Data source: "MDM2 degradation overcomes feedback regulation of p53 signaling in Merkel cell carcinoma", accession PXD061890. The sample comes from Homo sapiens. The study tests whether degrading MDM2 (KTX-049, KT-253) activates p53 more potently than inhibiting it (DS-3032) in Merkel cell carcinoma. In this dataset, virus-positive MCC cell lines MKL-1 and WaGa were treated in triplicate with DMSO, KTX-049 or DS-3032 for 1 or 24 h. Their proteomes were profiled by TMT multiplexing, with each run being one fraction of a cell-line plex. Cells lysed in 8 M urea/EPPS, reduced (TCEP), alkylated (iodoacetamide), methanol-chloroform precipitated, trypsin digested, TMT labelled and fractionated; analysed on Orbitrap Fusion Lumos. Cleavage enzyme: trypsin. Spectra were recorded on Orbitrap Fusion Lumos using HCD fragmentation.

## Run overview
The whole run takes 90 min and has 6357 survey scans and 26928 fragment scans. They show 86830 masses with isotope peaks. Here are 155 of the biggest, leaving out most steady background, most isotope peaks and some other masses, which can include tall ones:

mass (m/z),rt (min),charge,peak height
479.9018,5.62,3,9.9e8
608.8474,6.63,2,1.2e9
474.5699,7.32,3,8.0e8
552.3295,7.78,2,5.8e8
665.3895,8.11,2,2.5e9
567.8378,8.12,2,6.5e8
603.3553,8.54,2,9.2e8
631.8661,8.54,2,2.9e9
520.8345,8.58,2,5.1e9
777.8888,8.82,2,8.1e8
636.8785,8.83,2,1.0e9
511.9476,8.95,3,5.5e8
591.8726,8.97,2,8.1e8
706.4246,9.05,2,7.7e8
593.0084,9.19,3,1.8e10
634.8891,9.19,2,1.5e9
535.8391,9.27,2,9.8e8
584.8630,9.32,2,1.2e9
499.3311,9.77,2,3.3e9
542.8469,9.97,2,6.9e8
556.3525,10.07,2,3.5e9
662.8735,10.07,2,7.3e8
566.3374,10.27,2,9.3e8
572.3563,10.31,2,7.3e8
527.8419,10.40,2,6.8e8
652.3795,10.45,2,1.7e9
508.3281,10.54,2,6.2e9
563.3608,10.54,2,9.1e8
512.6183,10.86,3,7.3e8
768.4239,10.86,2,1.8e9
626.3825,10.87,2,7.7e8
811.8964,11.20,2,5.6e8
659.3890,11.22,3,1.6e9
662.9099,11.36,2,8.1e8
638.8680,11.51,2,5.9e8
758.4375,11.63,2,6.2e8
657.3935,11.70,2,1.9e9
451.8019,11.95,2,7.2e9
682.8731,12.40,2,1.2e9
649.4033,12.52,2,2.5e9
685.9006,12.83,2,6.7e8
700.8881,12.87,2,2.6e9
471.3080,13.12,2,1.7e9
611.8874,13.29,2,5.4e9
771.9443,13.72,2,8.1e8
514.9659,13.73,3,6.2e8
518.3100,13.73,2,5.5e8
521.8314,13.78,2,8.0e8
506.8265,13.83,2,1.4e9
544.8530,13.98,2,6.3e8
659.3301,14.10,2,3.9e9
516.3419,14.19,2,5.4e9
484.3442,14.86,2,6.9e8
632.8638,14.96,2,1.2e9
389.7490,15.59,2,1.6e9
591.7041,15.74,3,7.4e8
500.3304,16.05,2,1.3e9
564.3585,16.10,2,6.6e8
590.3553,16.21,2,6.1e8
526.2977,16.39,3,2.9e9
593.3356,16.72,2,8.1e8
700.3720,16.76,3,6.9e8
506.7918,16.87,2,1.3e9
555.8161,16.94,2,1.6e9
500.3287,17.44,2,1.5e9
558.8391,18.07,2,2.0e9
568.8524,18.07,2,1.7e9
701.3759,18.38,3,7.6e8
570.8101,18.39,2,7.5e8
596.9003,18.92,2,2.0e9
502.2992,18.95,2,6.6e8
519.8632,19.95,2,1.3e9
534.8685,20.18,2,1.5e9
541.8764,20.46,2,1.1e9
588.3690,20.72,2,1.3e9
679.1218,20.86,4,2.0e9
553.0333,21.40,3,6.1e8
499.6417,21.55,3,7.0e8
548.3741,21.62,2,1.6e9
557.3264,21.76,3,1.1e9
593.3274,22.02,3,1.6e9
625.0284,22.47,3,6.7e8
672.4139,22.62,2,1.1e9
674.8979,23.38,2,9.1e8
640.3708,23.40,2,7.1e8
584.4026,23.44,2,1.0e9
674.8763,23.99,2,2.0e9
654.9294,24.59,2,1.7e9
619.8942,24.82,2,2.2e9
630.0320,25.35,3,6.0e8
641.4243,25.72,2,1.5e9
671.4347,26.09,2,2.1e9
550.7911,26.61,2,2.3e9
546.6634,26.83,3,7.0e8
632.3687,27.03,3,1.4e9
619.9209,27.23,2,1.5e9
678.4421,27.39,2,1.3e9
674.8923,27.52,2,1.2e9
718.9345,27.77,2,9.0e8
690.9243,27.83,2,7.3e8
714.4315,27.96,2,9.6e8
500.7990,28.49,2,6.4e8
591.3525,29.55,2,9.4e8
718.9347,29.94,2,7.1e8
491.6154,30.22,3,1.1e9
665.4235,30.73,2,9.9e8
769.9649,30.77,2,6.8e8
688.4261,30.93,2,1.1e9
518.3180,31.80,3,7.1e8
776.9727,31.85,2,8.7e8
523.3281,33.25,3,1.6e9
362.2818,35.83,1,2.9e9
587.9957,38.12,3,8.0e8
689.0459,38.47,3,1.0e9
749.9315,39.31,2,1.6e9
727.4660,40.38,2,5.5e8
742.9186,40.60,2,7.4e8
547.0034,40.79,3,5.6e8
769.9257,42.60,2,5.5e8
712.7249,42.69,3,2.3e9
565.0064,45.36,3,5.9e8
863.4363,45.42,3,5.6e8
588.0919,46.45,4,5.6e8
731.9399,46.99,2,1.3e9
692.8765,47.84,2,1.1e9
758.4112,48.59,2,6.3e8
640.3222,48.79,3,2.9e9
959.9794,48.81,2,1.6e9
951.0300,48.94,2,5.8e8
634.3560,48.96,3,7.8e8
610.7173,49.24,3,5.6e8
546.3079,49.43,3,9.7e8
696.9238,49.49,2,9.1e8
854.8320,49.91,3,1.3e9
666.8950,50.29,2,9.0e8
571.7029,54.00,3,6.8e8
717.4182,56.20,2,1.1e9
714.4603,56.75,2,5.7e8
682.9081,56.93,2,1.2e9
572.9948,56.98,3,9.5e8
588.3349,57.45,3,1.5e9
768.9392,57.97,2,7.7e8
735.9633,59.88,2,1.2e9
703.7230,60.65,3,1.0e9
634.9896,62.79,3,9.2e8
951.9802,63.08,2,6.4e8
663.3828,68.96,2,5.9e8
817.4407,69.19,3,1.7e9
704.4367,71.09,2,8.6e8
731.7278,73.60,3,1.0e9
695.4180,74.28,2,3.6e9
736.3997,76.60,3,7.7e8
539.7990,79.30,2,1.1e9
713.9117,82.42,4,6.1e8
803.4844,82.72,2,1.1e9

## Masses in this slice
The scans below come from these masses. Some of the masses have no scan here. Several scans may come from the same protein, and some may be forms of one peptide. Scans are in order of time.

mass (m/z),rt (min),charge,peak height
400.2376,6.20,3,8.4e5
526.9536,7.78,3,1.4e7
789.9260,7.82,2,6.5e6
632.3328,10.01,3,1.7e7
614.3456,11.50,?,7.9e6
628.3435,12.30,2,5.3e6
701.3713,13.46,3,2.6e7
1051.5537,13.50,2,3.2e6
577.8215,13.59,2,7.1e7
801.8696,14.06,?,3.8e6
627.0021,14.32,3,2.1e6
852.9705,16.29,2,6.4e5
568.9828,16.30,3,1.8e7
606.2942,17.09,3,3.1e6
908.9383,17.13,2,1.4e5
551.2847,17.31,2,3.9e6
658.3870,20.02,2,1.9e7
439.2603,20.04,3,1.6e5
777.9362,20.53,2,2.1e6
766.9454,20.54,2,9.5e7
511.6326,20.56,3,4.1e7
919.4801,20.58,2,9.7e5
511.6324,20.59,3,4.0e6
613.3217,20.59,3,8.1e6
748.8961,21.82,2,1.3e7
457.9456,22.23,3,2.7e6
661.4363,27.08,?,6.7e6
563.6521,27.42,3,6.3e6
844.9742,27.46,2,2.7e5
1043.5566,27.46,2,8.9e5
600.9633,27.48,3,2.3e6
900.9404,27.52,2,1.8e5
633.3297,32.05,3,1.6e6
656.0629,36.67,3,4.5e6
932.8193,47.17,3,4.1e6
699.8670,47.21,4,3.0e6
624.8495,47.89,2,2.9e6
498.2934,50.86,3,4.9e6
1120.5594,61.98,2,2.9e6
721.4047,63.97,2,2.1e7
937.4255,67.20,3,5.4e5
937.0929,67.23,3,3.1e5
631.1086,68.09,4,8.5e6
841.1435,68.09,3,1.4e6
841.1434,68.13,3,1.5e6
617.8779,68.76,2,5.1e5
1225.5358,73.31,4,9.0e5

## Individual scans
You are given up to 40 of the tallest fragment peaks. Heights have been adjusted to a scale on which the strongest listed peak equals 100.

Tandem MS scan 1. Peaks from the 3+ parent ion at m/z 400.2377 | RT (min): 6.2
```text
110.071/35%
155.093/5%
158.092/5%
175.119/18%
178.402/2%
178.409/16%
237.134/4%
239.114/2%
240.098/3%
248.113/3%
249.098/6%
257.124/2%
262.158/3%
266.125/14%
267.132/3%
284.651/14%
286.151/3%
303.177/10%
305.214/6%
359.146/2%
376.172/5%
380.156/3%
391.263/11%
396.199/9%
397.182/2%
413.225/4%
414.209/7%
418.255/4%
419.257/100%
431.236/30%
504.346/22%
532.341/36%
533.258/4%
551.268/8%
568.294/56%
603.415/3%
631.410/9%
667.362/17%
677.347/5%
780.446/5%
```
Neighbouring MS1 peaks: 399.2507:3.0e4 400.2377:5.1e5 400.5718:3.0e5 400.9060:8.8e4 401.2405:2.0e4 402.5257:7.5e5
Call: (tmtpro)-NIVHQQR
Estimated probability: 0.99
Source protein: F-BAR and double SH3 domains protein 2 (FCHSD2, O94868)
What each peak is:
y1	175.119
y2	303.177
y3	431.236
y4	568.294
y4^2	284.651
y5	667.362
y6	780.446
b1	419.257
b2	532.341
b3	631.410
y1-NH3	158.092
y2-NH3	286.151
y3-H2O	413.225
y3-NH3	414.209
y4-NH3	551.268
a1	391.263
a2	504.346
a3	603.415
internal VH	237.134
internal QQ	257.124
internal HQ	266.125
H immonium	110.071
whole tag	305.214

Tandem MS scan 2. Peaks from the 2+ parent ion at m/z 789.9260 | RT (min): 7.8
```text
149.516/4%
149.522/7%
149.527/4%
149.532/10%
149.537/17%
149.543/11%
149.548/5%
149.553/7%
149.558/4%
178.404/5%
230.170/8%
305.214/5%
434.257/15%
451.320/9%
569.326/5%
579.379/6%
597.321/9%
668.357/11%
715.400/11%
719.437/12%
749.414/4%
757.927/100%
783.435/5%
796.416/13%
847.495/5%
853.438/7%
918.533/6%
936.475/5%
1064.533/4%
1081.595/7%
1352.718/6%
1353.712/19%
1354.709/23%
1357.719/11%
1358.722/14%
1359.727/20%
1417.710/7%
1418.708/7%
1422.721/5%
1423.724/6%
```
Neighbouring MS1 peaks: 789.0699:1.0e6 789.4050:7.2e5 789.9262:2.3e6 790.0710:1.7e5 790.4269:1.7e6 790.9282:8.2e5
Call: (tmtpro)-EYAQGM(ox)QK(tmtpro)
Estimated probability: 0.99
Source protein: F-BAR and double SH3 domains protein 2 (FCHSD2, O94868)
What each peak is:
y1	451.320
y2	579.379
y4	783.435
b1	434.257
b2	597.321
b3	668.357
b4	796.416
b5	853.438
y4-CH4SO	719.437
y5-CH4SO	847.495
y6-CH4SO	918.533
y7-CH4SO	1081.595
b6-CH4SO	936.475
b7-CH4SO	1064.533
a2	569.326
p-CH4SO^2	757.927
whole tag	305.214

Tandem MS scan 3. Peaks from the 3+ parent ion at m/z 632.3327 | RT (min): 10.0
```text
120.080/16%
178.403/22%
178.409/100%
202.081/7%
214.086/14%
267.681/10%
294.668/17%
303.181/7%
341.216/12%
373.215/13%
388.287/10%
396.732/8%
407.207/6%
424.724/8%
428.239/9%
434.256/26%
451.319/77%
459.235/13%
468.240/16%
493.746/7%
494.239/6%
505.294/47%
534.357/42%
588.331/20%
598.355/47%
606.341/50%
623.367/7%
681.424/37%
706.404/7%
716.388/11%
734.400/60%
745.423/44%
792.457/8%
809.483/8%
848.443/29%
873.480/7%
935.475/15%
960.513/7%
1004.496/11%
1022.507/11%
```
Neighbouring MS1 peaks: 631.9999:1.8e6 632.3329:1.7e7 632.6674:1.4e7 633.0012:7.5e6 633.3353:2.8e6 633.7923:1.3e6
Call: (tmtpro)-EATQNSSQFM(ox)K(tmtpro)
Estimated probability: 0.99
Source protein: TAF6-like RNA polymerase II p300/CBP-associated factor-associated factor 65 kDa subunit 6L (TAF6L, Q9Y6J9)
What each peak is:
y1	451.319
y2	598.355
y3	745.423
y3^2	373.215
y4	873.480
y5	960.513
b1	434.256
b2	505.294
b3	606.341
b4	734.400
b5	848.443
b6	935.475
b7	1022.507
y2-CH4SO	534.357
y3-CH4SO	681.424
y3-CH4SO^2	341.216
y4-CH4SO	809.483
b3-H2O	588.331
b4-H2O	716.388
b7-H2O	1004.496
a4	706.404
internal NS	202.081
F immonium	120.080

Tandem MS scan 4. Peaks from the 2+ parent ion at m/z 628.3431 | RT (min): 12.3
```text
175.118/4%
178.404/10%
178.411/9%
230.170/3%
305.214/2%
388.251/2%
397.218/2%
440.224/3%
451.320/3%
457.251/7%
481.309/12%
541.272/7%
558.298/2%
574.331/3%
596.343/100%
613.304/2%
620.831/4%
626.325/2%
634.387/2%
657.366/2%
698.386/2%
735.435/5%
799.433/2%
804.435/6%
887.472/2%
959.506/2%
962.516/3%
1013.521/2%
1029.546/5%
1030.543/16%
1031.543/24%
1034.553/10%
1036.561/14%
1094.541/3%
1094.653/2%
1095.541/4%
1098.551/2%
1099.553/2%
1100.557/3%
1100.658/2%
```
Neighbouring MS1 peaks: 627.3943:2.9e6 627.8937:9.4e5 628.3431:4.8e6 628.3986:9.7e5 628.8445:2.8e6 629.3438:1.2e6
Call: (tmtpro)-M(ox)FVTPGAGR
Estimated probability: 0.90
Source protein: Dihydropyrimidinase-related protein 4 (DPYSL4, O14531)
What each peak is:
y1	175.118
y5	457.251
y6	558.298
y7	657.366
y8	804.435
b3	698.386
b4	799.433
y5-NH3	440.224
y6-NH3	541.272
b3-CH4SO	634.387
b4-CH4SO	735.435
p-CH4SO^2	596.343
whole tag	305.214

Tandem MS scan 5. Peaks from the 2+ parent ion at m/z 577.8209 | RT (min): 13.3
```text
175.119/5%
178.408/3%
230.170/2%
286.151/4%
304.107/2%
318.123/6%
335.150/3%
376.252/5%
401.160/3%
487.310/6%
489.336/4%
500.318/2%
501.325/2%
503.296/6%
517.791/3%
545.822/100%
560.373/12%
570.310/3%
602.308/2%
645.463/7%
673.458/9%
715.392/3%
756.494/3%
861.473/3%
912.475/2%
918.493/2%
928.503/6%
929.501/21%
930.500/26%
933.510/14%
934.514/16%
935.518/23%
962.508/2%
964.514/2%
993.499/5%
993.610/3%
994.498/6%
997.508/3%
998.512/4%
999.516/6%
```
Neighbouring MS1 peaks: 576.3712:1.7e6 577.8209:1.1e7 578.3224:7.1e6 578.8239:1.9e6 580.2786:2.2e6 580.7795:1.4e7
Call: (tmtpro)-ALAIM(ox)C(cam)R
Estimated probability: 0.90
Source protein: Poly(U)-binding-splicing factor PUF60 (PUF60, Q9UHX1)
What each peak is:
y1	175.119
y2	335.150
b1	376.252
b2	489.336
b3	560.373
b4	673.458
y2-NH3	318.123
y5-CH4SO	602.308
y6-CH4SO	715.392
b5-CH4SO	756.494
b6-H2O	962.508
a4	645.463
p-CH4SO^2	545.822

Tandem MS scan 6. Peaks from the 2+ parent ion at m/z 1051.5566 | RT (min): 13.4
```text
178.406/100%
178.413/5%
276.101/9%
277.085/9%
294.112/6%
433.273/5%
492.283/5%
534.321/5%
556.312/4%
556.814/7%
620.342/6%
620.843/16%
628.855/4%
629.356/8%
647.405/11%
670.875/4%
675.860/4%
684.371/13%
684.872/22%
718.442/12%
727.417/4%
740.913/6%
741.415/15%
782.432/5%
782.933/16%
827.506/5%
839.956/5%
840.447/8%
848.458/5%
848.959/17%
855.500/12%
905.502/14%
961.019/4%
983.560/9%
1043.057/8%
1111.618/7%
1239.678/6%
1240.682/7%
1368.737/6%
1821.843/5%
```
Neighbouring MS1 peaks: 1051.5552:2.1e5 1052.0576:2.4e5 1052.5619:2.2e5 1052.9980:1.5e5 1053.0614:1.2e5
Call: (tmtpro)-QTIAHQQQQLTNLQM(ox)
Estimated probability: 0.99
Source protein: Poly(U)-binding-splicing factor PUF60 (PUF60, Q9UHX1)
What each peak is:
y2	294.112
b1	433.273
b2	534.321
b3	647.405
b4	718.442
b5	855.500
b6	983.560
b7	1111.618
b7^2	556.312
b8	1239.678
b8^2	620.342
b9^2	684.371
b10^2	740.913
b12^2	848.458
y2-H2O	276.101
y2-NH3	277.085
b9-NH3^2	675.860
b11-H2O^2	782.432
a5	827.506
b9^2 M+1	684.872
b8 M+1	1240.682

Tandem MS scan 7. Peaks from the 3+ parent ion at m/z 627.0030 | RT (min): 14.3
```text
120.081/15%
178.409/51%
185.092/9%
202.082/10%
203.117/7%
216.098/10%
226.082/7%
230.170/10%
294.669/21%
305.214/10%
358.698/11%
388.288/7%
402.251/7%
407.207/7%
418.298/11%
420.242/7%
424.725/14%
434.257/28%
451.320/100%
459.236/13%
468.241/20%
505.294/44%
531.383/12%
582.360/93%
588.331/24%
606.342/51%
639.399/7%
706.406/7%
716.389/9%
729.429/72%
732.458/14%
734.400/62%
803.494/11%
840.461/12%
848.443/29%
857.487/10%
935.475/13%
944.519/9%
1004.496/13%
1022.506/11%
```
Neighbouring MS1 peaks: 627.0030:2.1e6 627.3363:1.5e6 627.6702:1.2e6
Compared with scan 3, the neutral mass is about 15.99 Da lighter. Recurring here: scan 3's b1, b2, b3, b4, b5, b6, b7 and y1. Shifted by that mass: that scan's y2 to 582.360, y3 to 729.429, y4 to 857.487, y5 to 944.519.
Call: (tmtpro)-EATQNSSQFMK(tmtpro)
Estimated probability: 0.99
Source protein: TAF6-like RNA polymerase II p300/CBP-associated factor-associated factor 65 kDa subunit 6L (TAF6L, Q9Y6J9)
What each peak is:
y1	451.320
y2	582.360
y3	729.429
y4	857.487
y5	944.519
b1	434.257
b2	505.294
b3	606.342
b4	734.400
b5	848.443
b6	935.475
b7	1022.506
y4-NH3	840.461
b3-H2O	588.331
b4-H2O	716.389
b7-H2O	1004.496
a4	706.406
internal NS	202.082
internal SQ	216.098
F immonium	120.081
whole tag	305.214

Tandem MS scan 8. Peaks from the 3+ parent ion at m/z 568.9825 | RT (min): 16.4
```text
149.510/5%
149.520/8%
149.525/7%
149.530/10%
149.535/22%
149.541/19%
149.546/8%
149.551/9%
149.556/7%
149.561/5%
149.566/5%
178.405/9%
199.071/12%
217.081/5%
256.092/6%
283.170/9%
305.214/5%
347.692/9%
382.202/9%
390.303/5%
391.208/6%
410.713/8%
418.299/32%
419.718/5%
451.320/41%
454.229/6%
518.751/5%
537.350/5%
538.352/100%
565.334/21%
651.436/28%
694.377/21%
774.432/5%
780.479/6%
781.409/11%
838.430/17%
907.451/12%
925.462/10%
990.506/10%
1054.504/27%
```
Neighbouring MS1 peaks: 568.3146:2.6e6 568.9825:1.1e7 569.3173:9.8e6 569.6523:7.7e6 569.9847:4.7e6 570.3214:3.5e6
Call: (tmtpro)-IM(ox)ESGSELSK(tmtpro)
Estimated probability: 0.99
Source protein: CCR4-NOT transcription complex subunit 9 (CNOT9, Q92600)
What each peak is:
y1	451.320
y2	538.352
y3	651.436
y4	780.479
b1	418.299
b2	565.334
b3	694.377
b4	781.409
b5	838.430
b6	925.462
b7	1054.504
b5-CH4SO	774.432
b6-H2O	907.451
b7-CH4SO	990.506
a1	390.303
internal ES-H2O	199.071
internal ES	217.081
whole tag	305.214

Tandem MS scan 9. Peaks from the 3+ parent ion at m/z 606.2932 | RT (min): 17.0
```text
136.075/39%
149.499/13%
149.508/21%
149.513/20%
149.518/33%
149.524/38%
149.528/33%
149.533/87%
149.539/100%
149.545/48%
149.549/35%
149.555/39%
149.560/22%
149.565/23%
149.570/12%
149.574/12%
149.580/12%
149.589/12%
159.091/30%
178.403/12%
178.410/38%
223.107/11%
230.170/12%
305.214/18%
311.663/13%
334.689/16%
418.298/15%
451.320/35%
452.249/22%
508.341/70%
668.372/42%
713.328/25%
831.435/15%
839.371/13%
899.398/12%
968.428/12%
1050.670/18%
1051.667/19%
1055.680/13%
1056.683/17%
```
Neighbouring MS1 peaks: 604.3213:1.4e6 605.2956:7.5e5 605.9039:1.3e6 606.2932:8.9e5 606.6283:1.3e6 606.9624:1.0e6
Call: (tmtpro)-M(ox)C(cam)TWSYC(cam)GK(tmtpro)
Estimated probability: 0.99
Source protein: Transcription factor Sp1 (SP1, P08047)
What each peak is:
y1	451.320
y2	508.341
y3	668.372
y3^2	334.689
y4	831.435
b1	452.249
b3	713.328
b5-H2O	968.428
Y immonium	136.075
W immonium	159.091
whole tag	305.214

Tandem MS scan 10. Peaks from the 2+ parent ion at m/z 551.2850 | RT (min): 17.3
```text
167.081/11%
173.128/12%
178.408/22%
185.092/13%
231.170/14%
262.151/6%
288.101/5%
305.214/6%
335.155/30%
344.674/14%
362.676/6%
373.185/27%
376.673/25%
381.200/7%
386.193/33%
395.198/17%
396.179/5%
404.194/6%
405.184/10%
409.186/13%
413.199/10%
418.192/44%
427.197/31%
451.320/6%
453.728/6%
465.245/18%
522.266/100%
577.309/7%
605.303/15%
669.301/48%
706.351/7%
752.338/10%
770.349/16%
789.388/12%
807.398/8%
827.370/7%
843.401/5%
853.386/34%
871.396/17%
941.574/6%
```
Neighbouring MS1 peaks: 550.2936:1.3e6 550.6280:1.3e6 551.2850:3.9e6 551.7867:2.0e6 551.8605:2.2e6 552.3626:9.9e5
Call: (tmtpro)-C(cam)GM(ox)TTVL
Estimated probability: 0.99
Source protein: Chronophin (PDXP, Q96GD0) (or a close relative)
What each peak is:
y2	231.170
b1	465.245
b2	522.266
b3	669.301
b4	770.349
b5	871.396
b3-CH4SO	605.303
b4-CH4SO	706.351
b4-H2O	752.338
b5-CH4SO	807.398
b5-H2O	853.386
a5	843.401
whole tag	305.214

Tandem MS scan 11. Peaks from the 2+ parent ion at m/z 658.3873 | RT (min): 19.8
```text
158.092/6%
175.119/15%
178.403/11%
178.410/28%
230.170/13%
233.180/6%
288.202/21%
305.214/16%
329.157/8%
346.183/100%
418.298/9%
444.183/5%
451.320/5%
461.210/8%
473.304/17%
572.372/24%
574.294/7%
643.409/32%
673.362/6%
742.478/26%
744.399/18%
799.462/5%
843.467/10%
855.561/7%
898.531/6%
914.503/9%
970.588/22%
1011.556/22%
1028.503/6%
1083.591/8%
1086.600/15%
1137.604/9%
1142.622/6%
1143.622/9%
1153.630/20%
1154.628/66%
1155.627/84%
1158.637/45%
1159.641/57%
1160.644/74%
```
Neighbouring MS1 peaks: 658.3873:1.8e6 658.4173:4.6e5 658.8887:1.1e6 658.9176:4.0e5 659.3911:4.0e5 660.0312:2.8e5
Call: (tmtpro)-PAVAVIDNGR
Estimated probability: 0.99
Source protein: Structural maintenance of chromosomes flexible hinge domain-containing protein 1 (SMCHD1, A6NHR9)
What each peak is:
y1	175.119
y3	346.183
y4	461.210
y5	574.294
y6	673.362
y7	744.399
y8	843.467
y9	914.503
b2	473.304
b3	572.372
b4	643.409
b5	742.478
b6	855.561
b7	970.588
y1-NH3	158.092
y3-NH3	329.157
y4-NH3	444.183
whole tag	305.214

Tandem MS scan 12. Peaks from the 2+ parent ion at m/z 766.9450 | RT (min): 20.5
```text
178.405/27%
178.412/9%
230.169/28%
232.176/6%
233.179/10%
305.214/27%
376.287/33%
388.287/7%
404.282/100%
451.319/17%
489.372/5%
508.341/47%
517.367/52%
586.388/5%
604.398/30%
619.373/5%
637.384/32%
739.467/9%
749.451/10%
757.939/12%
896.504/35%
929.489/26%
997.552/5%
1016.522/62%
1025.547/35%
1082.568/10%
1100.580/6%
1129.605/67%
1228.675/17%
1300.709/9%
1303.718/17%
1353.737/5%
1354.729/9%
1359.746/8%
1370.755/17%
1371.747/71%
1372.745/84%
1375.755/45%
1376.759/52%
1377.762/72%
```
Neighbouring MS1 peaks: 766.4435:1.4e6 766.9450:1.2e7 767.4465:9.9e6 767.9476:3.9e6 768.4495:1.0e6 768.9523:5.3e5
Call: (tmtpro)-VISYEEGK(tmtpro)
Estimated probability: 0.99
Source protein: GTP-binding protein Rheb (RHEB, Q15382)
What each peak is:
y1	451.319
y2	508.341
y3	637.384
y5	929.489
y6	1016.522
y7	1129.605
b1	404.282
b2	517.367
b3	604.398
b5	896.504
b6	1025.547
b7	1082.568
y3-H2O	619.373
b3-H2O	586.388
b4-H2O	749.451
a1	376.287
a2	489.372
a6	997.552
p-H2O^2	757.939
whole tag	305.214

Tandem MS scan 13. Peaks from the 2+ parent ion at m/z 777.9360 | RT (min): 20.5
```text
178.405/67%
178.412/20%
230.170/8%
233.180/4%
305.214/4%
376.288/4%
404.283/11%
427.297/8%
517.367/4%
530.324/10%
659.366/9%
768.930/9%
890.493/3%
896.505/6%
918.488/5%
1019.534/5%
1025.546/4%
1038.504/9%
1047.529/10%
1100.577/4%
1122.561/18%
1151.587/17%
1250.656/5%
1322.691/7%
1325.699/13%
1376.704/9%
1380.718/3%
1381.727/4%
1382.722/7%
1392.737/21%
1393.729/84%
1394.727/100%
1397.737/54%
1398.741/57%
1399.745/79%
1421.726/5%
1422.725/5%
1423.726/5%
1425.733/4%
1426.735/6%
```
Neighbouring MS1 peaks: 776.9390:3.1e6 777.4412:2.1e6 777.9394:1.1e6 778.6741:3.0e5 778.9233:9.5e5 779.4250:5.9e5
Call: (tmtpro)-VISYEEGK(tmtpro) with a sodium ion in place of a proton (+21.982 Da); the site is not settled
Estimated probability: 0.40
Source protein: GTP-binding protein Rheb (RHEB, Q15382), if the peptide is right
What each peak is:
y3	659.366
y6	1038.504
y7	1151.587
b1	404.283
b2	517.367
b5	896.505
b6	1047.529
a1	376.288
a6	1019.534
p-H2O^2	768.930
whole tag	305.214

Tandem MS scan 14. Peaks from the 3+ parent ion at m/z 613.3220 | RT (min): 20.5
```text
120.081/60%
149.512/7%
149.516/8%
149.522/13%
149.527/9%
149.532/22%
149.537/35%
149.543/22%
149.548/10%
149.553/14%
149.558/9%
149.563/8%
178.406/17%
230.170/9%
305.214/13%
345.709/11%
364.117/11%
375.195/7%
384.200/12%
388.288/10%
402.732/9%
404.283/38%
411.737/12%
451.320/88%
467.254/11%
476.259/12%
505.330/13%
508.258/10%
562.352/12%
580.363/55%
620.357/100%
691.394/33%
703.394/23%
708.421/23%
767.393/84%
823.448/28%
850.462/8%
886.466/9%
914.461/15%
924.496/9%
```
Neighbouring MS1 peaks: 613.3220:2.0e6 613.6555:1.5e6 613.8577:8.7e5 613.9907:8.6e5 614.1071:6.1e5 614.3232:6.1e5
Call: (tmtpro)-VTDM(ox)FTDQEK(tmtpro)
Estimated probability: 0.99
Source protein: Coiled-coil domain-containing protein 90B, mitochondrial (CCDC90B, Q9GZT6)
What each peak is:
y1	451.320
y2	580.363
y3	708.421
y4	823.448
y5	924.496
b1	404.283
b2	505.330
b3	620.357
b4	767.393
b5	914.461
y2-H2O	562.352
y3-NH3	691.394
y3-H2O^2	345.709
b4-CH4SO	703.394
b5-CH4SO	850.462
a5	886.466
internal TDM(ox)	364.117
F immonium	120.081
whole tag	305.214

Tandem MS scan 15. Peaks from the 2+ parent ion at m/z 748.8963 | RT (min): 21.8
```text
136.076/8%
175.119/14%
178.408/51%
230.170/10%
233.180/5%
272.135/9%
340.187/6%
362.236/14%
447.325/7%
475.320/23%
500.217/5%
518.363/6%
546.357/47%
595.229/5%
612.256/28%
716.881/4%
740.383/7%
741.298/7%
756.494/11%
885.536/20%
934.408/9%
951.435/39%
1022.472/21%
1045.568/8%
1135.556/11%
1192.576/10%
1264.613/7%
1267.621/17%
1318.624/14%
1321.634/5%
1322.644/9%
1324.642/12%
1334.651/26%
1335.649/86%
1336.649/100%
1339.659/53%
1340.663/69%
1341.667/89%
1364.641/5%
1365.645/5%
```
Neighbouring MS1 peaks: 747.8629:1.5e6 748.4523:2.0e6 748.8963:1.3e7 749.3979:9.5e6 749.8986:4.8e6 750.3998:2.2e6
Call: (tmtpro)-GLAPIEC(cam)YNR
Estimated probability: 0.99
Source protein: Structural maintenance of chromosomes flexible hinge domain-containing protein 1 (SMCHD1, A6NHR9)
What each peak is:
y1	175.119
y4	612.256
y5	741.298
y7	951.435
y8	1022.472
y9	1135.556
b1	362.236
b2	475.320
b3	546.357
b5	756.494
b6	885.536
b7	1045.568
y2-NH3	272.135
y4-NH3	595.229
y7-NH3	934.408
a2	447.325
a3	518.363
p-NH3^2	740.383
internal PIE	340.187
internal PIEC(cam)	500.217
Y immonium	136.076

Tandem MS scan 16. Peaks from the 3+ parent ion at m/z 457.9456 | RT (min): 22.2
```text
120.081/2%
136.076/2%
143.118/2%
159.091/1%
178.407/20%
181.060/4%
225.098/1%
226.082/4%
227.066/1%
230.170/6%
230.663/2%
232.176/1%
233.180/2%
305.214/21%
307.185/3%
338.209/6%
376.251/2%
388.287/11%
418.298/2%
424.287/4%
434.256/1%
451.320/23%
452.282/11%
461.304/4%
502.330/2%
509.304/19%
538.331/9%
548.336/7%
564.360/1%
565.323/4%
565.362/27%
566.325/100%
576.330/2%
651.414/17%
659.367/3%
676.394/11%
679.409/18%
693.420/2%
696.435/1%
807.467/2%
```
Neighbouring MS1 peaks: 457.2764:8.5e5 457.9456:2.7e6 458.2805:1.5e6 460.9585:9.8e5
Call: (tmtpro)-FGGLQNK(tmtpro)
Estimated probability: 0.99
Source protein: Structural maintenance of chromosomes flexible hinge domain-containing protein 1 (SMCHD1, A6NHR9)
What each peak is:
y1	451.320
y2	565.362
y3	693.420
b1	452.282
b2	509.304
b3	566.325
b4	679.409
b5	807.467
y2-NH3	548.336
y3-NH3	676.394
a1	424.287
a3	538.331
a4	651.414
F immonium	120.081
whole tag	305.214

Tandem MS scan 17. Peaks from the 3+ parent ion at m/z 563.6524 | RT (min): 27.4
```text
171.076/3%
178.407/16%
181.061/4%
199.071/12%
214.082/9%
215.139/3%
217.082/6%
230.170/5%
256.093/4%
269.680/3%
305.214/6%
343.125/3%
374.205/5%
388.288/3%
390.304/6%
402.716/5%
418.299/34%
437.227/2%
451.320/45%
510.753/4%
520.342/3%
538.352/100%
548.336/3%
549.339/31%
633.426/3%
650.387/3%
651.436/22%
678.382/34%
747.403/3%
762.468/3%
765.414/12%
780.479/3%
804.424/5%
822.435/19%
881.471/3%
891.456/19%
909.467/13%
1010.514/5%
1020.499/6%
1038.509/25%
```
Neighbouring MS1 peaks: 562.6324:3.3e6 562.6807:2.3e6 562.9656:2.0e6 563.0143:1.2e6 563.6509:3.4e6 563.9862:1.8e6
Compared with scan 8, the neutral mass is about 15.99 Da lighter. The peaks in common include scan 8's b1, y1, y2, y3 and y4. Shifted by that mass: scan 8's b2 to 549.339, b3 to 678.382, b4 to 765.414, b5 to 822.435, b6 to 909.467.
Call: (tmtpro)-IMESGSELSK(tmtpro)
Estimated probability: 0.99
Source protein: CCR4-NOT transcription complex subunit 9 (CNOT9, Q92600)
What each peak is:
y1	451.320
y2	538.352
y2^2	269.680
y3	651.436
y4	780.479
b1	418.299
b2	549.339
b3	678.382
b4	765.414
b5	822.435
b6	909.467
b7	1038.509
y2-H2O	520.342
y3-H2O	633.426
y4-H2O	762.468
b4-H2O	747.403
b5-H2O	804.424
b6-H2O	891.456
b7-H2O	1020.499
a1	390.304
a3	650.387
a6	881.471
a7	1010.514
internal ES-H2O	199.071
internal ES	217.082
whole tag	305.214

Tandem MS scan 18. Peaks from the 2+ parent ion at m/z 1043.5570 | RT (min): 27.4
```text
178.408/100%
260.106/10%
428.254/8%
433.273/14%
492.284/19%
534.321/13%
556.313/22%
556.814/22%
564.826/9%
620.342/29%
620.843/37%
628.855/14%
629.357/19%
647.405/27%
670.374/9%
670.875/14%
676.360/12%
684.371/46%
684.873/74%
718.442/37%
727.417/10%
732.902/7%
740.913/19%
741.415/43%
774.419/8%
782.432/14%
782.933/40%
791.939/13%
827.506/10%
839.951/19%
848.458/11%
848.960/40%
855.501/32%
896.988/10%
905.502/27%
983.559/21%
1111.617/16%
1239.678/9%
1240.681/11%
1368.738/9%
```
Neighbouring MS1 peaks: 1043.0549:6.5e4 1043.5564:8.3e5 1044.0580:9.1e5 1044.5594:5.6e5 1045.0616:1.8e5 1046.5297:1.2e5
Compared with scan 6, the neutral mass is about 16.00 Da lighter. Shared peaks include that scan's b6, b7, b7^2, b8, b8^2, b9^2, b10^2 and b12^2.
Call: (tmtpro)-QTIAHQQQQLTNLQM
Estimated probability: 0.99
Source protein: Poly(U)-binding-splicing factor PUF60 (PUF60, Q9UHX1)
What each peak is:
b1	433.273
b2	534.321
b3	647.405
b4	718.442
b5	855.501
b6	983.559
b7	1111.617
b7^2	556.313
b8	1239.678
b8^2	620.342
b9^2	684.371
b10^2	740.913
b12^2	848.458
y2-H2O	260.106
b11-H2O^2	782.432
b12-NH3^2	839.951
a5	827.506
b7^2 M+1	556.814
b8^2 M+1	620.843
b9^2 M+1	684.873
b8 M+1	1240.681

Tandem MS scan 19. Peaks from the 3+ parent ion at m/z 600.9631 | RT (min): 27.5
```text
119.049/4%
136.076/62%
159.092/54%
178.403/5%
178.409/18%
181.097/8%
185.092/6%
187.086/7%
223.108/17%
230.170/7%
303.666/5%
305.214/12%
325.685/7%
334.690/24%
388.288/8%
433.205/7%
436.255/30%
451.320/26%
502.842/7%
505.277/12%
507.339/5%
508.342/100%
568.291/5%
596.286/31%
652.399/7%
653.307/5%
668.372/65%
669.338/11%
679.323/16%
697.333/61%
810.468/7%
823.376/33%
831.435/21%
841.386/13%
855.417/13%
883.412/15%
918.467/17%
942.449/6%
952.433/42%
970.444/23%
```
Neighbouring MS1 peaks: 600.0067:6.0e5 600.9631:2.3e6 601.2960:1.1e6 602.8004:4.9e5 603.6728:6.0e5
Relative to scan 9, the neutral mass is about 15.99 Da lighter. The peaks in common include scan 9's y1, y2, y3, y3^2 and y4. Moved by the same mass: that scan's b1 to 436.255, b3 to 697.333.
Call: (tmtpro)-MC(cam)TWSYC(cam)GK(tmtpro)
Estimated probability: 0.99
Source protein: Transcription factor Sp1 (SP1, P08047)
What each peak is:
y1	451.320
y2	508.342
y3	668.372
y3^2	334.690
y4	831.435
y5	918.467
b1	436.255
b2	596.286
b3	697.333
b4	883.412
b5	970.444
b3-H2O	679.323
b5-H2O	952.433
a2	568.291
a3	669.338
a4	855.417
a5	942.449
Y immonium	136.076
W immonium	159.092
whole tag	305.214

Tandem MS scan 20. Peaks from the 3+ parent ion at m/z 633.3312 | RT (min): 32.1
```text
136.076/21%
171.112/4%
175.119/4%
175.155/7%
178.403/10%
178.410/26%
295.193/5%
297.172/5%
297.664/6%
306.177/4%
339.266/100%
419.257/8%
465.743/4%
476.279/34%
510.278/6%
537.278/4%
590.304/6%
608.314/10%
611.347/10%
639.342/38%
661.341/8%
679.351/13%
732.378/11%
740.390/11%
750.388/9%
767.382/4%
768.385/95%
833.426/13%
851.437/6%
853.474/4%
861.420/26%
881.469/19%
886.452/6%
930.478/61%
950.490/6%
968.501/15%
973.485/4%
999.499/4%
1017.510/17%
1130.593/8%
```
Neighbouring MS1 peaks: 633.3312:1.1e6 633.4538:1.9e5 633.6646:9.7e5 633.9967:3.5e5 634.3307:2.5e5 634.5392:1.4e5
Call: unassigned

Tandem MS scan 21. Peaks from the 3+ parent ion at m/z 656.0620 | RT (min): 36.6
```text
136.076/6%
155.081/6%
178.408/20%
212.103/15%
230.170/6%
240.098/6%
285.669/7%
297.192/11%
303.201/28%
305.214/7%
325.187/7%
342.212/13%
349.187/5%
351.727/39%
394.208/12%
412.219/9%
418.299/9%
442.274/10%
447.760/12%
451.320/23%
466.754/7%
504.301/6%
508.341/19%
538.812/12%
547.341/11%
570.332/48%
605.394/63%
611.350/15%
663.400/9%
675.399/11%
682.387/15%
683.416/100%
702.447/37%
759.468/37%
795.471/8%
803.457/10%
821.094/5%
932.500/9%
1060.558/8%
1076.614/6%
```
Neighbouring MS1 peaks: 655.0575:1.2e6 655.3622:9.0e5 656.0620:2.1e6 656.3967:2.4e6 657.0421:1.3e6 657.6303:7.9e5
Call: (tmtpro)-HGAIPGGLSIGPPGK(tmtpro)
Estimated probability: 0.99
Source protein: Trinucleotide repeat-containing gene 6C protein (TNRC6C, Q9HCJ0)
What each peak is:
y1	451.320
y2	508.341
y3	605.394
y3^2	303.201
y4	702.447
y4^2	351.727
y5	759.468
b1	442.274
b3	570.332
b3^2	285.669
b4	683.416
b4^2	342.212
b7^2	447.760
b8^2	504.301
b9-H2O	1076.614
b9-H2O^2	538.812
internal PG	155.081
internal PGG	212.103
internal IPGG	325.187
internal PGGLS	412.219
whole tag	305.214

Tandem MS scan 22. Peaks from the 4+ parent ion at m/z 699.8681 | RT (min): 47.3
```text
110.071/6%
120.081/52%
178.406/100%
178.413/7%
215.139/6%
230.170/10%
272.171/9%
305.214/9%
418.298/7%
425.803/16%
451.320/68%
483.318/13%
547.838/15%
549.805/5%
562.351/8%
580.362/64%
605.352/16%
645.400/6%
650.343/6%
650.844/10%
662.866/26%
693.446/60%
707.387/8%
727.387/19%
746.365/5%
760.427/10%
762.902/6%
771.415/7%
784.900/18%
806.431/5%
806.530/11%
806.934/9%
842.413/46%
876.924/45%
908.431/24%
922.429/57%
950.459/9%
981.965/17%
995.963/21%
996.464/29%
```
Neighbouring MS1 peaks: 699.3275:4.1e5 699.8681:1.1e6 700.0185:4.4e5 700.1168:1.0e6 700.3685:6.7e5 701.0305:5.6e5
Call: (tmtpro)-LK(tmtpro)DEDDEDDC(cam)FILEK(tmtpro)
Estimated probability: 0.99
Source protein: Structural maintenance of chromosomes flexible hinge domain-containing protein 1 (SMCHD1, A6NHR9)
What each peak is:
y1	451.320
y2	580.362
y3	693.446
y4	806.530
b1	418.298
b2^2	425.803
b3^2	483.318
b4^2	547.838
b5^2	605.352
b6^2	662.866
b7^2	727.387
b8^2	784.900
b9^2	842.413
b10^2	922.429
b11^2	995.963
y2-H2O	562.351
F immonium	120.081
whole tag	305.214
b11^2 M+1	996.464

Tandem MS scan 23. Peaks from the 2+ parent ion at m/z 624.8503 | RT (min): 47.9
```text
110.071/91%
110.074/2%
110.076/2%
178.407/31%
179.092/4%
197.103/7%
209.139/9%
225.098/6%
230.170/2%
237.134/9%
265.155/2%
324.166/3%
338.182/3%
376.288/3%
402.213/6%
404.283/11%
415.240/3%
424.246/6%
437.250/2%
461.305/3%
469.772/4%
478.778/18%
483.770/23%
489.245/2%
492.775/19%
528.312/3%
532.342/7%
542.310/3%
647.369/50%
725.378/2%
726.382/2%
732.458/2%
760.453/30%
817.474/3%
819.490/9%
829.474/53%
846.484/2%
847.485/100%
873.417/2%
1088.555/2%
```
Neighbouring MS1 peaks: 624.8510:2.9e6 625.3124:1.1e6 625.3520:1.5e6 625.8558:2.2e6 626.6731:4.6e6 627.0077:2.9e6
Call: (tmtpro)-VGADLSHVF
Estimated probability: 0.99
Source protein: ATP-dependent (S)-NAD(P)H-hydrate dehydratase (NAXD, Q8IW45)
What each peak is:
y2	265.155
y3	402.213
y4	489.245
b1	404.283
b2	461.305
b3	532.342
b4	647.369
b5	760.453
b6	847.485
b7^2	492.775
b8^2	542.310
b6-H2O	829.474
b7-H2O^2	483.770
a1	376.288
a5	732.458
a6	819.490
internal SH-CO	197.103
internal HV-CO	209.139
internal SH	225.098
internal HV	237.134
internal SHV	324.166
internal LSH	338.182
internal LSHV	437.250
H immonium	110.071

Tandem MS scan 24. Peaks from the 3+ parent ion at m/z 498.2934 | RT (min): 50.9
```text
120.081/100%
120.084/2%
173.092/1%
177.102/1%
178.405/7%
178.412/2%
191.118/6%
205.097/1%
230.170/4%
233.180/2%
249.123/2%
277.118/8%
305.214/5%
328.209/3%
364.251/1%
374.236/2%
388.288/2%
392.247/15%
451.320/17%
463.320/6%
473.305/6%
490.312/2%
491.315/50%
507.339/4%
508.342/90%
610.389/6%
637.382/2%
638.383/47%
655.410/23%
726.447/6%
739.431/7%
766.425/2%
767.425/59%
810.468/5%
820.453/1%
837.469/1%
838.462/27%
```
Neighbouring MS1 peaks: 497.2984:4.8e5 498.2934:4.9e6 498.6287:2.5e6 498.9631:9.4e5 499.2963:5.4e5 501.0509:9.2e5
Call: (tmtpro)-SVFEAFGK(tmtpro)
Estimated probability: 0.99
Source protein: Poly(U)-binding-splicing factor PUF60 (PUF60, Q9UHX1)
What each peak is:
y1	451.320
y2	508.342
y3	655.410
y3^2	328.209
y4	726.447
b1	392.247
b2	491.315
b3	638.383
b4	767.425
b5	838.462
b2-H2O	473.305
b5-H2O	820.453
a1	364.251
a2	463.320
a3	610.389
a4	739.431
a5	810.468
internal FG-CO	177.102
internal FG	205.097
internal FE-CO	249.123
internal FE	277.118
F immonium	120.081
whole tag	305.214

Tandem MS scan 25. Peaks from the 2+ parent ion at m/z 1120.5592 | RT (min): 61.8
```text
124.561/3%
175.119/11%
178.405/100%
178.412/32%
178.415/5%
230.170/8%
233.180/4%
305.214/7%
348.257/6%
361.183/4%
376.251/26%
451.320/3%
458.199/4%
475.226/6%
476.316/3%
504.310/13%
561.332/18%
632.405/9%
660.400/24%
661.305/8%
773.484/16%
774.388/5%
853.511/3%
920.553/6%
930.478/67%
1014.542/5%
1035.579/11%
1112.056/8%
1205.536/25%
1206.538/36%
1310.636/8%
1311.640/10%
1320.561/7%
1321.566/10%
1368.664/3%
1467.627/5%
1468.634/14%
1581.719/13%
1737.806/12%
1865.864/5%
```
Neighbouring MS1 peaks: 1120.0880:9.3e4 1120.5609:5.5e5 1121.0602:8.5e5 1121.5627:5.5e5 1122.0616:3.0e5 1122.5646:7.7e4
Call: (tmtpro)-AQGVLFDC(cam)DGVLWNGER
Estimated probability: 0.99
Source protein: Chronophin (PDXP, Q96GD0)
What each peak is:
y1	175.119
y3	361.183
y4	475.226
y5	661.305
y6	774.388
y8	930.478
y10	1205.536
y11	1320.561
y12	1467.627
b1	376.251
b2	504.310
b3	561.332
b4	660.400
b5	773.484
b6	920.553
b7	1035.579
b9	1310.636
y4-NH3	458.199
a1	348.257
a2	476.316
a4	632.405
whole tag	305.214
y10 M+1	1206.538
b9 M+1	1311.640
y11 M+1	1321.566

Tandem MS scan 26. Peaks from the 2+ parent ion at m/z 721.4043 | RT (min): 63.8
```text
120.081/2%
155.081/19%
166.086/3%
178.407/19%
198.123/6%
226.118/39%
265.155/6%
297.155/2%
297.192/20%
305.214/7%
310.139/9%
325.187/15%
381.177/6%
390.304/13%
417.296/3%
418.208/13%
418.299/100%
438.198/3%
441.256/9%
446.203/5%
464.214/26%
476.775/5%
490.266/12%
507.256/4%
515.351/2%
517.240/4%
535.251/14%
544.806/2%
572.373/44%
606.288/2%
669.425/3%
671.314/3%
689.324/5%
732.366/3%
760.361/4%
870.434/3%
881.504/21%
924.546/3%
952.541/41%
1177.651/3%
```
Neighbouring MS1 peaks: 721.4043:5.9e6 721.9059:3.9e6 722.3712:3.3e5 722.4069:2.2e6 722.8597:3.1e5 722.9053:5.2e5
Call: (tmtpro)-LPGPPDAPGAVF
Estimated probability: 0.99
Source protein: Chronophin (PDXP, Q96GD0)
What each peak is:
y1	166.086
y2	265.155
y5	490.266
y9	870.434
b1	418.299
b2	515.351
b3	572.373
b4	669.425
b6	881.504
b7	952.541
b10	1177.651
a1	390.304
a7	924.546
internal PG	155.081
internal APG	226.118
internal APGA	297.155
internal PPD	310.139
internal PGAV	325.187
internal PPDA	381.177
internal PDAPG	438.198
internal PGPPD	464.214
internal PGPPDA	535.251
F immonium	120.081
whole tag	305.214

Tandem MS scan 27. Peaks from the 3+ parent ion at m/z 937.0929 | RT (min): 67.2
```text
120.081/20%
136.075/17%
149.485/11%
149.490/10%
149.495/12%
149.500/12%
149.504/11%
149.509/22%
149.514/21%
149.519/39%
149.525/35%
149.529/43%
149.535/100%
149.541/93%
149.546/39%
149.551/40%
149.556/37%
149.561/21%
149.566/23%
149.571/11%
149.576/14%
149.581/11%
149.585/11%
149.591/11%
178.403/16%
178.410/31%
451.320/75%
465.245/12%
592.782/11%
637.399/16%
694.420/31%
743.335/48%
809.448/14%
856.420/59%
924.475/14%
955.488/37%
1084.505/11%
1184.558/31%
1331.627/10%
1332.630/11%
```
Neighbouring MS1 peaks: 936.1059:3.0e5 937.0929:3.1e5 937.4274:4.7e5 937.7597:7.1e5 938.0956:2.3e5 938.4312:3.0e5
Call: (tmtpro)-C(cam)YDLVNDFYC(cam)AC(cam)DDGWK(tmtpro)
Estimated probability: 0.99
Source protein: Protein jagged-2 (JAG2, Q9Y219)
What each peak is:
y1	451.320
y2	637.399
y3	694.420
y4	809.448
y5	924.475
y6	1084.505
b1	465.245
b3	743.335
b4	856.420
b5	955.488
b7	1184.558
b8	1331.627
F immonium	120.081
Y immonium	136.075
b8 M+1	1332.630

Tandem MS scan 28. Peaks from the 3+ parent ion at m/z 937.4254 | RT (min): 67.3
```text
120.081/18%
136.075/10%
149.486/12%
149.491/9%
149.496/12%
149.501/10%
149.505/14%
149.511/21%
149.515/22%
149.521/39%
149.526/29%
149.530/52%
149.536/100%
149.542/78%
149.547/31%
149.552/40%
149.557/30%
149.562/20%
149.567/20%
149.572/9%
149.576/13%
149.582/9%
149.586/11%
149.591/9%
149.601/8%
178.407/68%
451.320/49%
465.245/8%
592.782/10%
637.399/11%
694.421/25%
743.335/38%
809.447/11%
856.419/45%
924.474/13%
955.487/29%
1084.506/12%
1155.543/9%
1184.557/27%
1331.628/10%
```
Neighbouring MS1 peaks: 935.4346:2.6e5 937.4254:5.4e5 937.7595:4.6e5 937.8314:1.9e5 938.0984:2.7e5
Call: (tmtpro)-C(cam)YDLVNDFYC(cam)AC(cam)DDGWK(tmtpro) as its M+1 isotope
Estimated probability: 0.99
Source protein: Protein jagged-2 (JAG2, Q9Y219)
What each peak is:
y1	451.320
y2	637.399
y3	694.421
y4	809.447
y5	924.474
y6	1084.506
y7	1155.543
b1	465.245
b3	743.335
b4	856.419
b5	955.487
b7	1184.557
b8	1331.628
F immonium	120.081
Y immonium	136.075

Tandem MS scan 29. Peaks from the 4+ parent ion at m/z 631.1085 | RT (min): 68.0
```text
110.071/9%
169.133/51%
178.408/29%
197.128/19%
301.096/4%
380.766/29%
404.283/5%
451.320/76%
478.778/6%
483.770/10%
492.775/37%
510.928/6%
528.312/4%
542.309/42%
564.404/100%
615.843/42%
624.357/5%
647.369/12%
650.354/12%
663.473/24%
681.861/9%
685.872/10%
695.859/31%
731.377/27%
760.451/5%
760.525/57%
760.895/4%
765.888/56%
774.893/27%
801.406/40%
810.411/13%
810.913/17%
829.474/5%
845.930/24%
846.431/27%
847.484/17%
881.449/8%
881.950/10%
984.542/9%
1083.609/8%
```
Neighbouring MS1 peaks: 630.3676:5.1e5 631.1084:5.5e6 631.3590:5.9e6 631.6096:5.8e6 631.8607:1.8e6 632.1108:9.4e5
Relative to scan 23, the neutral mass is about 1272.72 Da heavier. Recurring here: that scan's b1, b4, b5, b6, b7^2 and b8^2.
Call: (tmtpro)-VGADLSHVFC(cam)ASAAAPVIK(tmtpro)
Estimated probability: 0.99
Source protein: ATP-dependent (S)-NAD(P)H-hydrate dehydratase (NAXD, Q8IW45)
What each peak is:
y1	451.320
y2	564.404
y3	663.473
y4	760.525
y4^2	380.766
b1	404.283
b4	647.369
b5	760.451
b6	847.484
b7	984.542
b7^2	492.775
b8	1083.609
b8^2	542.309
b9^2	615.843
b10^2	695.859
b11^2	731.377
b12^2	774.893
b13^2	810.411
b14^2	845.930
b15^2	881.449
b6-H2O	829.474
b7-H2O^2	483.770
b12-H2O^2	765.888
b13-H2O^2	801.406
internal PV-CO	169.133
internal PV	197.128
H immonium	110.071
b13^2 M+1	810.913
b14^2 M+1	846.431
b15^2 M+1	881.950

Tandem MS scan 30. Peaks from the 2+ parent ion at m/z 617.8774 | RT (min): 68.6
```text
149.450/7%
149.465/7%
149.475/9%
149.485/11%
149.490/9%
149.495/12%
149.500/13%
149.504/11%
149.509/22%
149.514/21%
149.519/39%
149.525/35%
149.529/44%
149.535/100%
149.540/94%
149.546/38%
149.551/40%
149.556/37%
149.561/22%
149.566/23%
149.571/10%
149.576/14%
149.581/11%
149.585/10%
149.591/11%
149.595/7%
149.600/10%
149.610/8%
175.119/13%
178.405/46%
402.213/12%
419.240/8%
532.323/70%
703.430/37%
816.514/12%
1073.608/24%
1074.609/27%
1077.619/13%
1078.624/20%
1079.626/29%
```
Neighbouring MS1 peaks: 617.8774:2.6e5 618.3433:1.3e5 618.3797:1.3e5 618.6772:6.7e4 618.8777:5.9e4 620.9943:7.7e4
Call: (tmtpro)-GLLDLPFR
Estimated probability: 0.50
Source protein: Structural maintenance of chromosomes flexible hinge domain-containing protein 1 (SMCHD1, A6NHR9), if the peptide is right
What each peak is:
y1	175.119
y3	419.240
y4	532.323
b4	703.430
b5	816.514
y3-NH3	402.213

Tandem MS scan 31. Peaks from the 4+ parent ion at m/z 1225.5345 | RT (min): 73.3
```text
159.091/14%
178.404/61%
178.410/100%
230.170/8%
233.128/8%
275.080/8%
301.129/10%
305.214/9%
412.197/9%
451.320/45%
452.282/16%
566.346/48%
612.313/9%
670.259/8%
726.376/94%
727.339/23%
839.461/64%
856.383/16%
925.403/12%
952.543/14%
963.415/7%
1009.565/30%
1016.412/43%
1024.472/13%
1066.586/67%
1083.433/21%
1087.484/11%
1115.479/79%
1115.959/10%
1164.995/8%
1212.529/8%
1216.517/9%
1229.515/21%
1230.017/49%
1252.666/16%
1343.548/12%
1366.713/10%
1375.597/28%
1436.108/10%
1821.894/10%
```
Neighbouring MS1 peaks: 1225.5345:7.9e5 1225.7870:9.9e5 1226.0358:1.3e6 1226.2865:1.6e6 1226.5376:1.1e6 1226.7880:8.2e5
Call: (tmtpro)-FC(cam)DEC(cam)VPYPGC(cam)VHGSC(cam)VEPWQC(cam)NC(cam)ETNWGGLLC(cam)DK(tmtpro)
Estimated probability: 0.99
Source protein: Protein jagged-2 (JAG2, Q9Y219)
What each peak is:
y1	451.320
y2	566.346
y3	726.376
y4	839.461
y5	952.543
y6	1009.565
y7	1066.586
y8	1252.666
y9	1366.713
b1	452.282
b2	612.313
b3	727.339
b4	856.383
b5	1016.412
b6	1115.479
b7	1212.529
b8	1375.597
b13^2	963.415
b17^2	1164.995
b18^2	1229.515
a6	1087.484
internal C(cam)N	275.080
internal NW	301.129
internal PWQ	412.197
W immonium	159.091
whole tag	305.214
b18^2 M+1	1230.017

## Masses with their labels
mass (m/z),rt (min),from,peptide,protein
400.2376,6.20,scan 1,(tmtpro)-NIVHQQR,FCHSD2
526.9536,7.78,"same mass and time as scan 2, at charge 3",(tmtpro)-EYAQGM(ox)QK(tmtpro),FCHSD2
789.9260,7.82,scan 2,(tmtpro)-EYAQGM(ox)QK(tmtpro),FCHSD2
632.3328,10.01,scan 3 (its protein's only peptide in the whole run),(tmtpro)-EATQNSSQFM(ox)K(tmtpro),TAF6L (rests on one peptide)
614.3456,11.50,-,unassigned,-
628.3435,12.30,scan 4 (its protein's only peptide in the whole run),(tmtpro)-M(ox)FVTPGAGR,DPYSL4 (rests on one peptide)
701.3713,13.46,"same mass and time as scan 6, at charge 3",(tmtpro)-QTIAHQQQQLTNLQM(ox),PUF60
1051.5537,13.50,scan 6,(tmtpro)-QTIAHQQQQLTNLQM(ox),PUF60
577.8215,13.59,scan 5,(tmtpro)-ALAIM(ox)C(cam)R,PUF60
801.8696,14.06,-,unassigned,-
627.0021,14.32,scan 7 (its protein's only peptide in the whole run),(tmtpro)-EATQNSSQFMK(tmtpro),TAF6L (rests on one peptide)
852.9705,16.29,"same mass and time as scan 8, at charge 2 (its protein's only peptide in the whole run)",(tmtpro)-IM(ox)ESGSELSK(tmtpro),CNOT9 (rests on one peptide)
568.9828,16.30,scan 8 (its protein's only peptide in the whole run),(tmtpro)-IM(ox)ESGSELSK(tmtpro),CNOT9 (rests on one peptide)
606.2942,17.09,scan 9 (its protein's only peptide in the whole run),(tmtpro)-M(ox)C(cam)TWSYC(cam)GK(tmtpro),SP1 (rests on one peptide)
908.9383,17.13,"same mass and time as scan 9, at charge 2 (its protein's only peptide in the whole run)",(tmtpro)-M(ox)C(cam)TWSYC(cam)GK(tmtpro),SP1 (rests on one peptide)
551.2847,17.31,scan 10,(tmtpro)-C(cam)GM(ox)TTVL,PDXP (or a close relative)
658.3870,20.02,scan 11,(tmtpro)-PAVAVIDNGR,SMCHD1
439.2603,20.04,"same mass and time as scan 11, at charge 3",(tmtpro)-PAVAVIDNGR,SMCHD1
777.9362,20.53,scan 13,(tmtpro)-VISYEEGK(tmtpro) with a sodium ion in place of a proton (+21.982 Da); the site is not settled (only a guess),"RHEB, if the peptide is right"
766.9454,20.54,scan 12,(tmtpro)-VISYEEGK(tmtpro),RHEB
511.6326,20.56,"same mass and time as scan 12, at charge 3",(tmtpro)-VISYEEGK(tmtpro),RHEB
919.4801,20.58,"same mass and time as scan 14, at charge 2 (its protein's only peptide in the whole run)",(tmtpro)-VTDM(ox)FTDQEK(tmtpro),CCDC90B (rests on one peptide)
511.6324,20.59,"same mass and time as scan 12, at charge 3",(tmtpro)-VISYEEGK(tmtpro),RHEB
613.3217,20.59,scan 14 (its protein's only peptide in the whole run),(tmtpro)-VTDM(ox)FTDQEK(tmtpro),CCDC90B (rests on one peptide)
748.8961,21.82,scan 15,(tmtpro)-GLAPIEC(cam)YNR,SMCHD1
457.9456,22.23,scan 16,(tmtpro)-FGGLQNK(tmtpro),SMCHD1
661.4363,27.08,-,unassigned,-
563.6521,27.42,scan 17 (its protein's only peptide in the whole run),(tmtpro)-IMESGSELSK(tmtpro),CNOT9 (rests on one peptide)
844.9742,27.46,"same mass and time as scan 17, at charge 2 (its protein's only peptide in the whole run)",(tmtpro)-IMESGSELSK(tmtpro),CNOT9 (rests on one peptide)
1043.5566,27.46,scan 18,(tmtpro)-QTIAHQQQQLTNLQM,PUF60
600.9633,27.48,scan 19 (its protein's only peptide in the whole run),(tmtpro)-MC(cam)TWSYC(cam)GK(tmtpro),SP1 (rests on one peptide)
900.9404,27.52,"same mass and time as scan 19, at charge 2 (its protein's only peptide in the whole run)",(tmtpro)-MC(cam)TWSYC(cam)GK(tmtpro),SP1 (rests on one peptide)
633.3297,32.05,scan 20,unassigned,-
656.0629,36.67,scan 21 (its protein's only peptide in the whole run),(tmtpro)-HGAIPGGLSIGPPGK(tmtpro),TNRC6C (rests on one peptide)
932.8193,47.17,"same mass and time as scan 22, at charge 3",(tmtpro)-LK(tmtpro)DEDDEDDC(cam)FILEK(tmtpro),SMCHD1
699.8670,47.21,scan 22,(tmtpro)-LK(tmtpro)DEDDEDDC(cam)FILEK(tmtpro),SMCHD1
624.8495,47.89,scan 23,(tmtpro)-VGADLSHVF,NAXD
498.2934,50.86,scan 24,(tmtpro)-SVFEAFGK(tmtpro),PUF60
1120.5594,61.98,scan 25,(tmtpro)-AQGVLFDC(cam)DGVLWNGER,PDXP
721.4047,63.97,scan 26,(tmtpro)-LPGPPDAPGAVF,PDXP
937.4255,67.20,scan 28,(tmtpro)-C(cam)YDLVNDFYC(cam)AC(cam)DDGWK(tmtpro) as its M+1 isotope,JAG2
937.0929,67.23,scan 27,(tmtpro)-C(cam)YDLVNDFYC(cam)AC(cam)DDGWK(tmtpro),JAG2
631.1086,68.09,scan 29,(tmtpro)-VGADLSHVFC(cam)ASAAAPVIK(tmtpro),NAXD
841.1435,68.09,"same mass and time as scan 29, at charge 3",(tmtpro)-VGADLSHVFC(cam)ASAAAPVIK(tmtpro),NAXD
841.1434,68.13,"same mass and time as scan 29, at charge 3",(tmtpro)-VGADLSHVFC(cam)ASAAAPVIK(tmtpro),NAXD
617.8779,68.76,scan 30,(tmtpro)-GLLDLPFR (uncertain),"SMCHD1, if the peptide is right"
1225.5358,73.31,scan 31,(tmtpro)-FC(cam)DEC(cam)VPYPGC(cam)VHGSC(cam)VEPWQC(cam)NC(cam)ETNWGGLLC(cam)DK(tmtpro),JAG2

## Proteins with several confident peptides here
- Scans 1 and 2: 2 peptides of F-BAR and double SH3 domains protein 2 (FCHSD2, O94868). These scans cover residues 52-59 and 341-347 of its 740 residues.
- Scans 5, 6, 18 and 24: 3 peptides of Poly(U)-binding-splicing factor PUF60 (PUF60, Q9UHX1). These scans cover residues 86-100, 124-130 and 244-251 of its 559 residues.
- Scans 10, 25 and 26: 3 peptides of Chronophin (PDXP, Q96GD0). These scans cover residues 19-35, 100-111 and 250-256 of its 296 residues. 1 of the peptides could also come from a close relative.
- Scans 11, 15, 16 and 22: 4 peptides of Structural maintenance of chromosomes flexible hinge domain-containing protein 1 (SMCHD1, A6NHR9). These scans cover residues 178-187, 449-463, 499-508 and 1873-1879 of its 2005 residues. Scan 30 may belong here too.
- Scans 23 and 29: 2 peptides of ATP-dependent (S)-NAD(P)H-hydrate dehydratase (NAXD, Q8IW45). These scans cover residues 99-117 of its 347 residues.
- Scans 27, 28 and 31: 2 peptides of Protein jagged-2 (JAG2, Q9Y219). These scans cover residues 272-306 and 689-705 of its 1238 residues.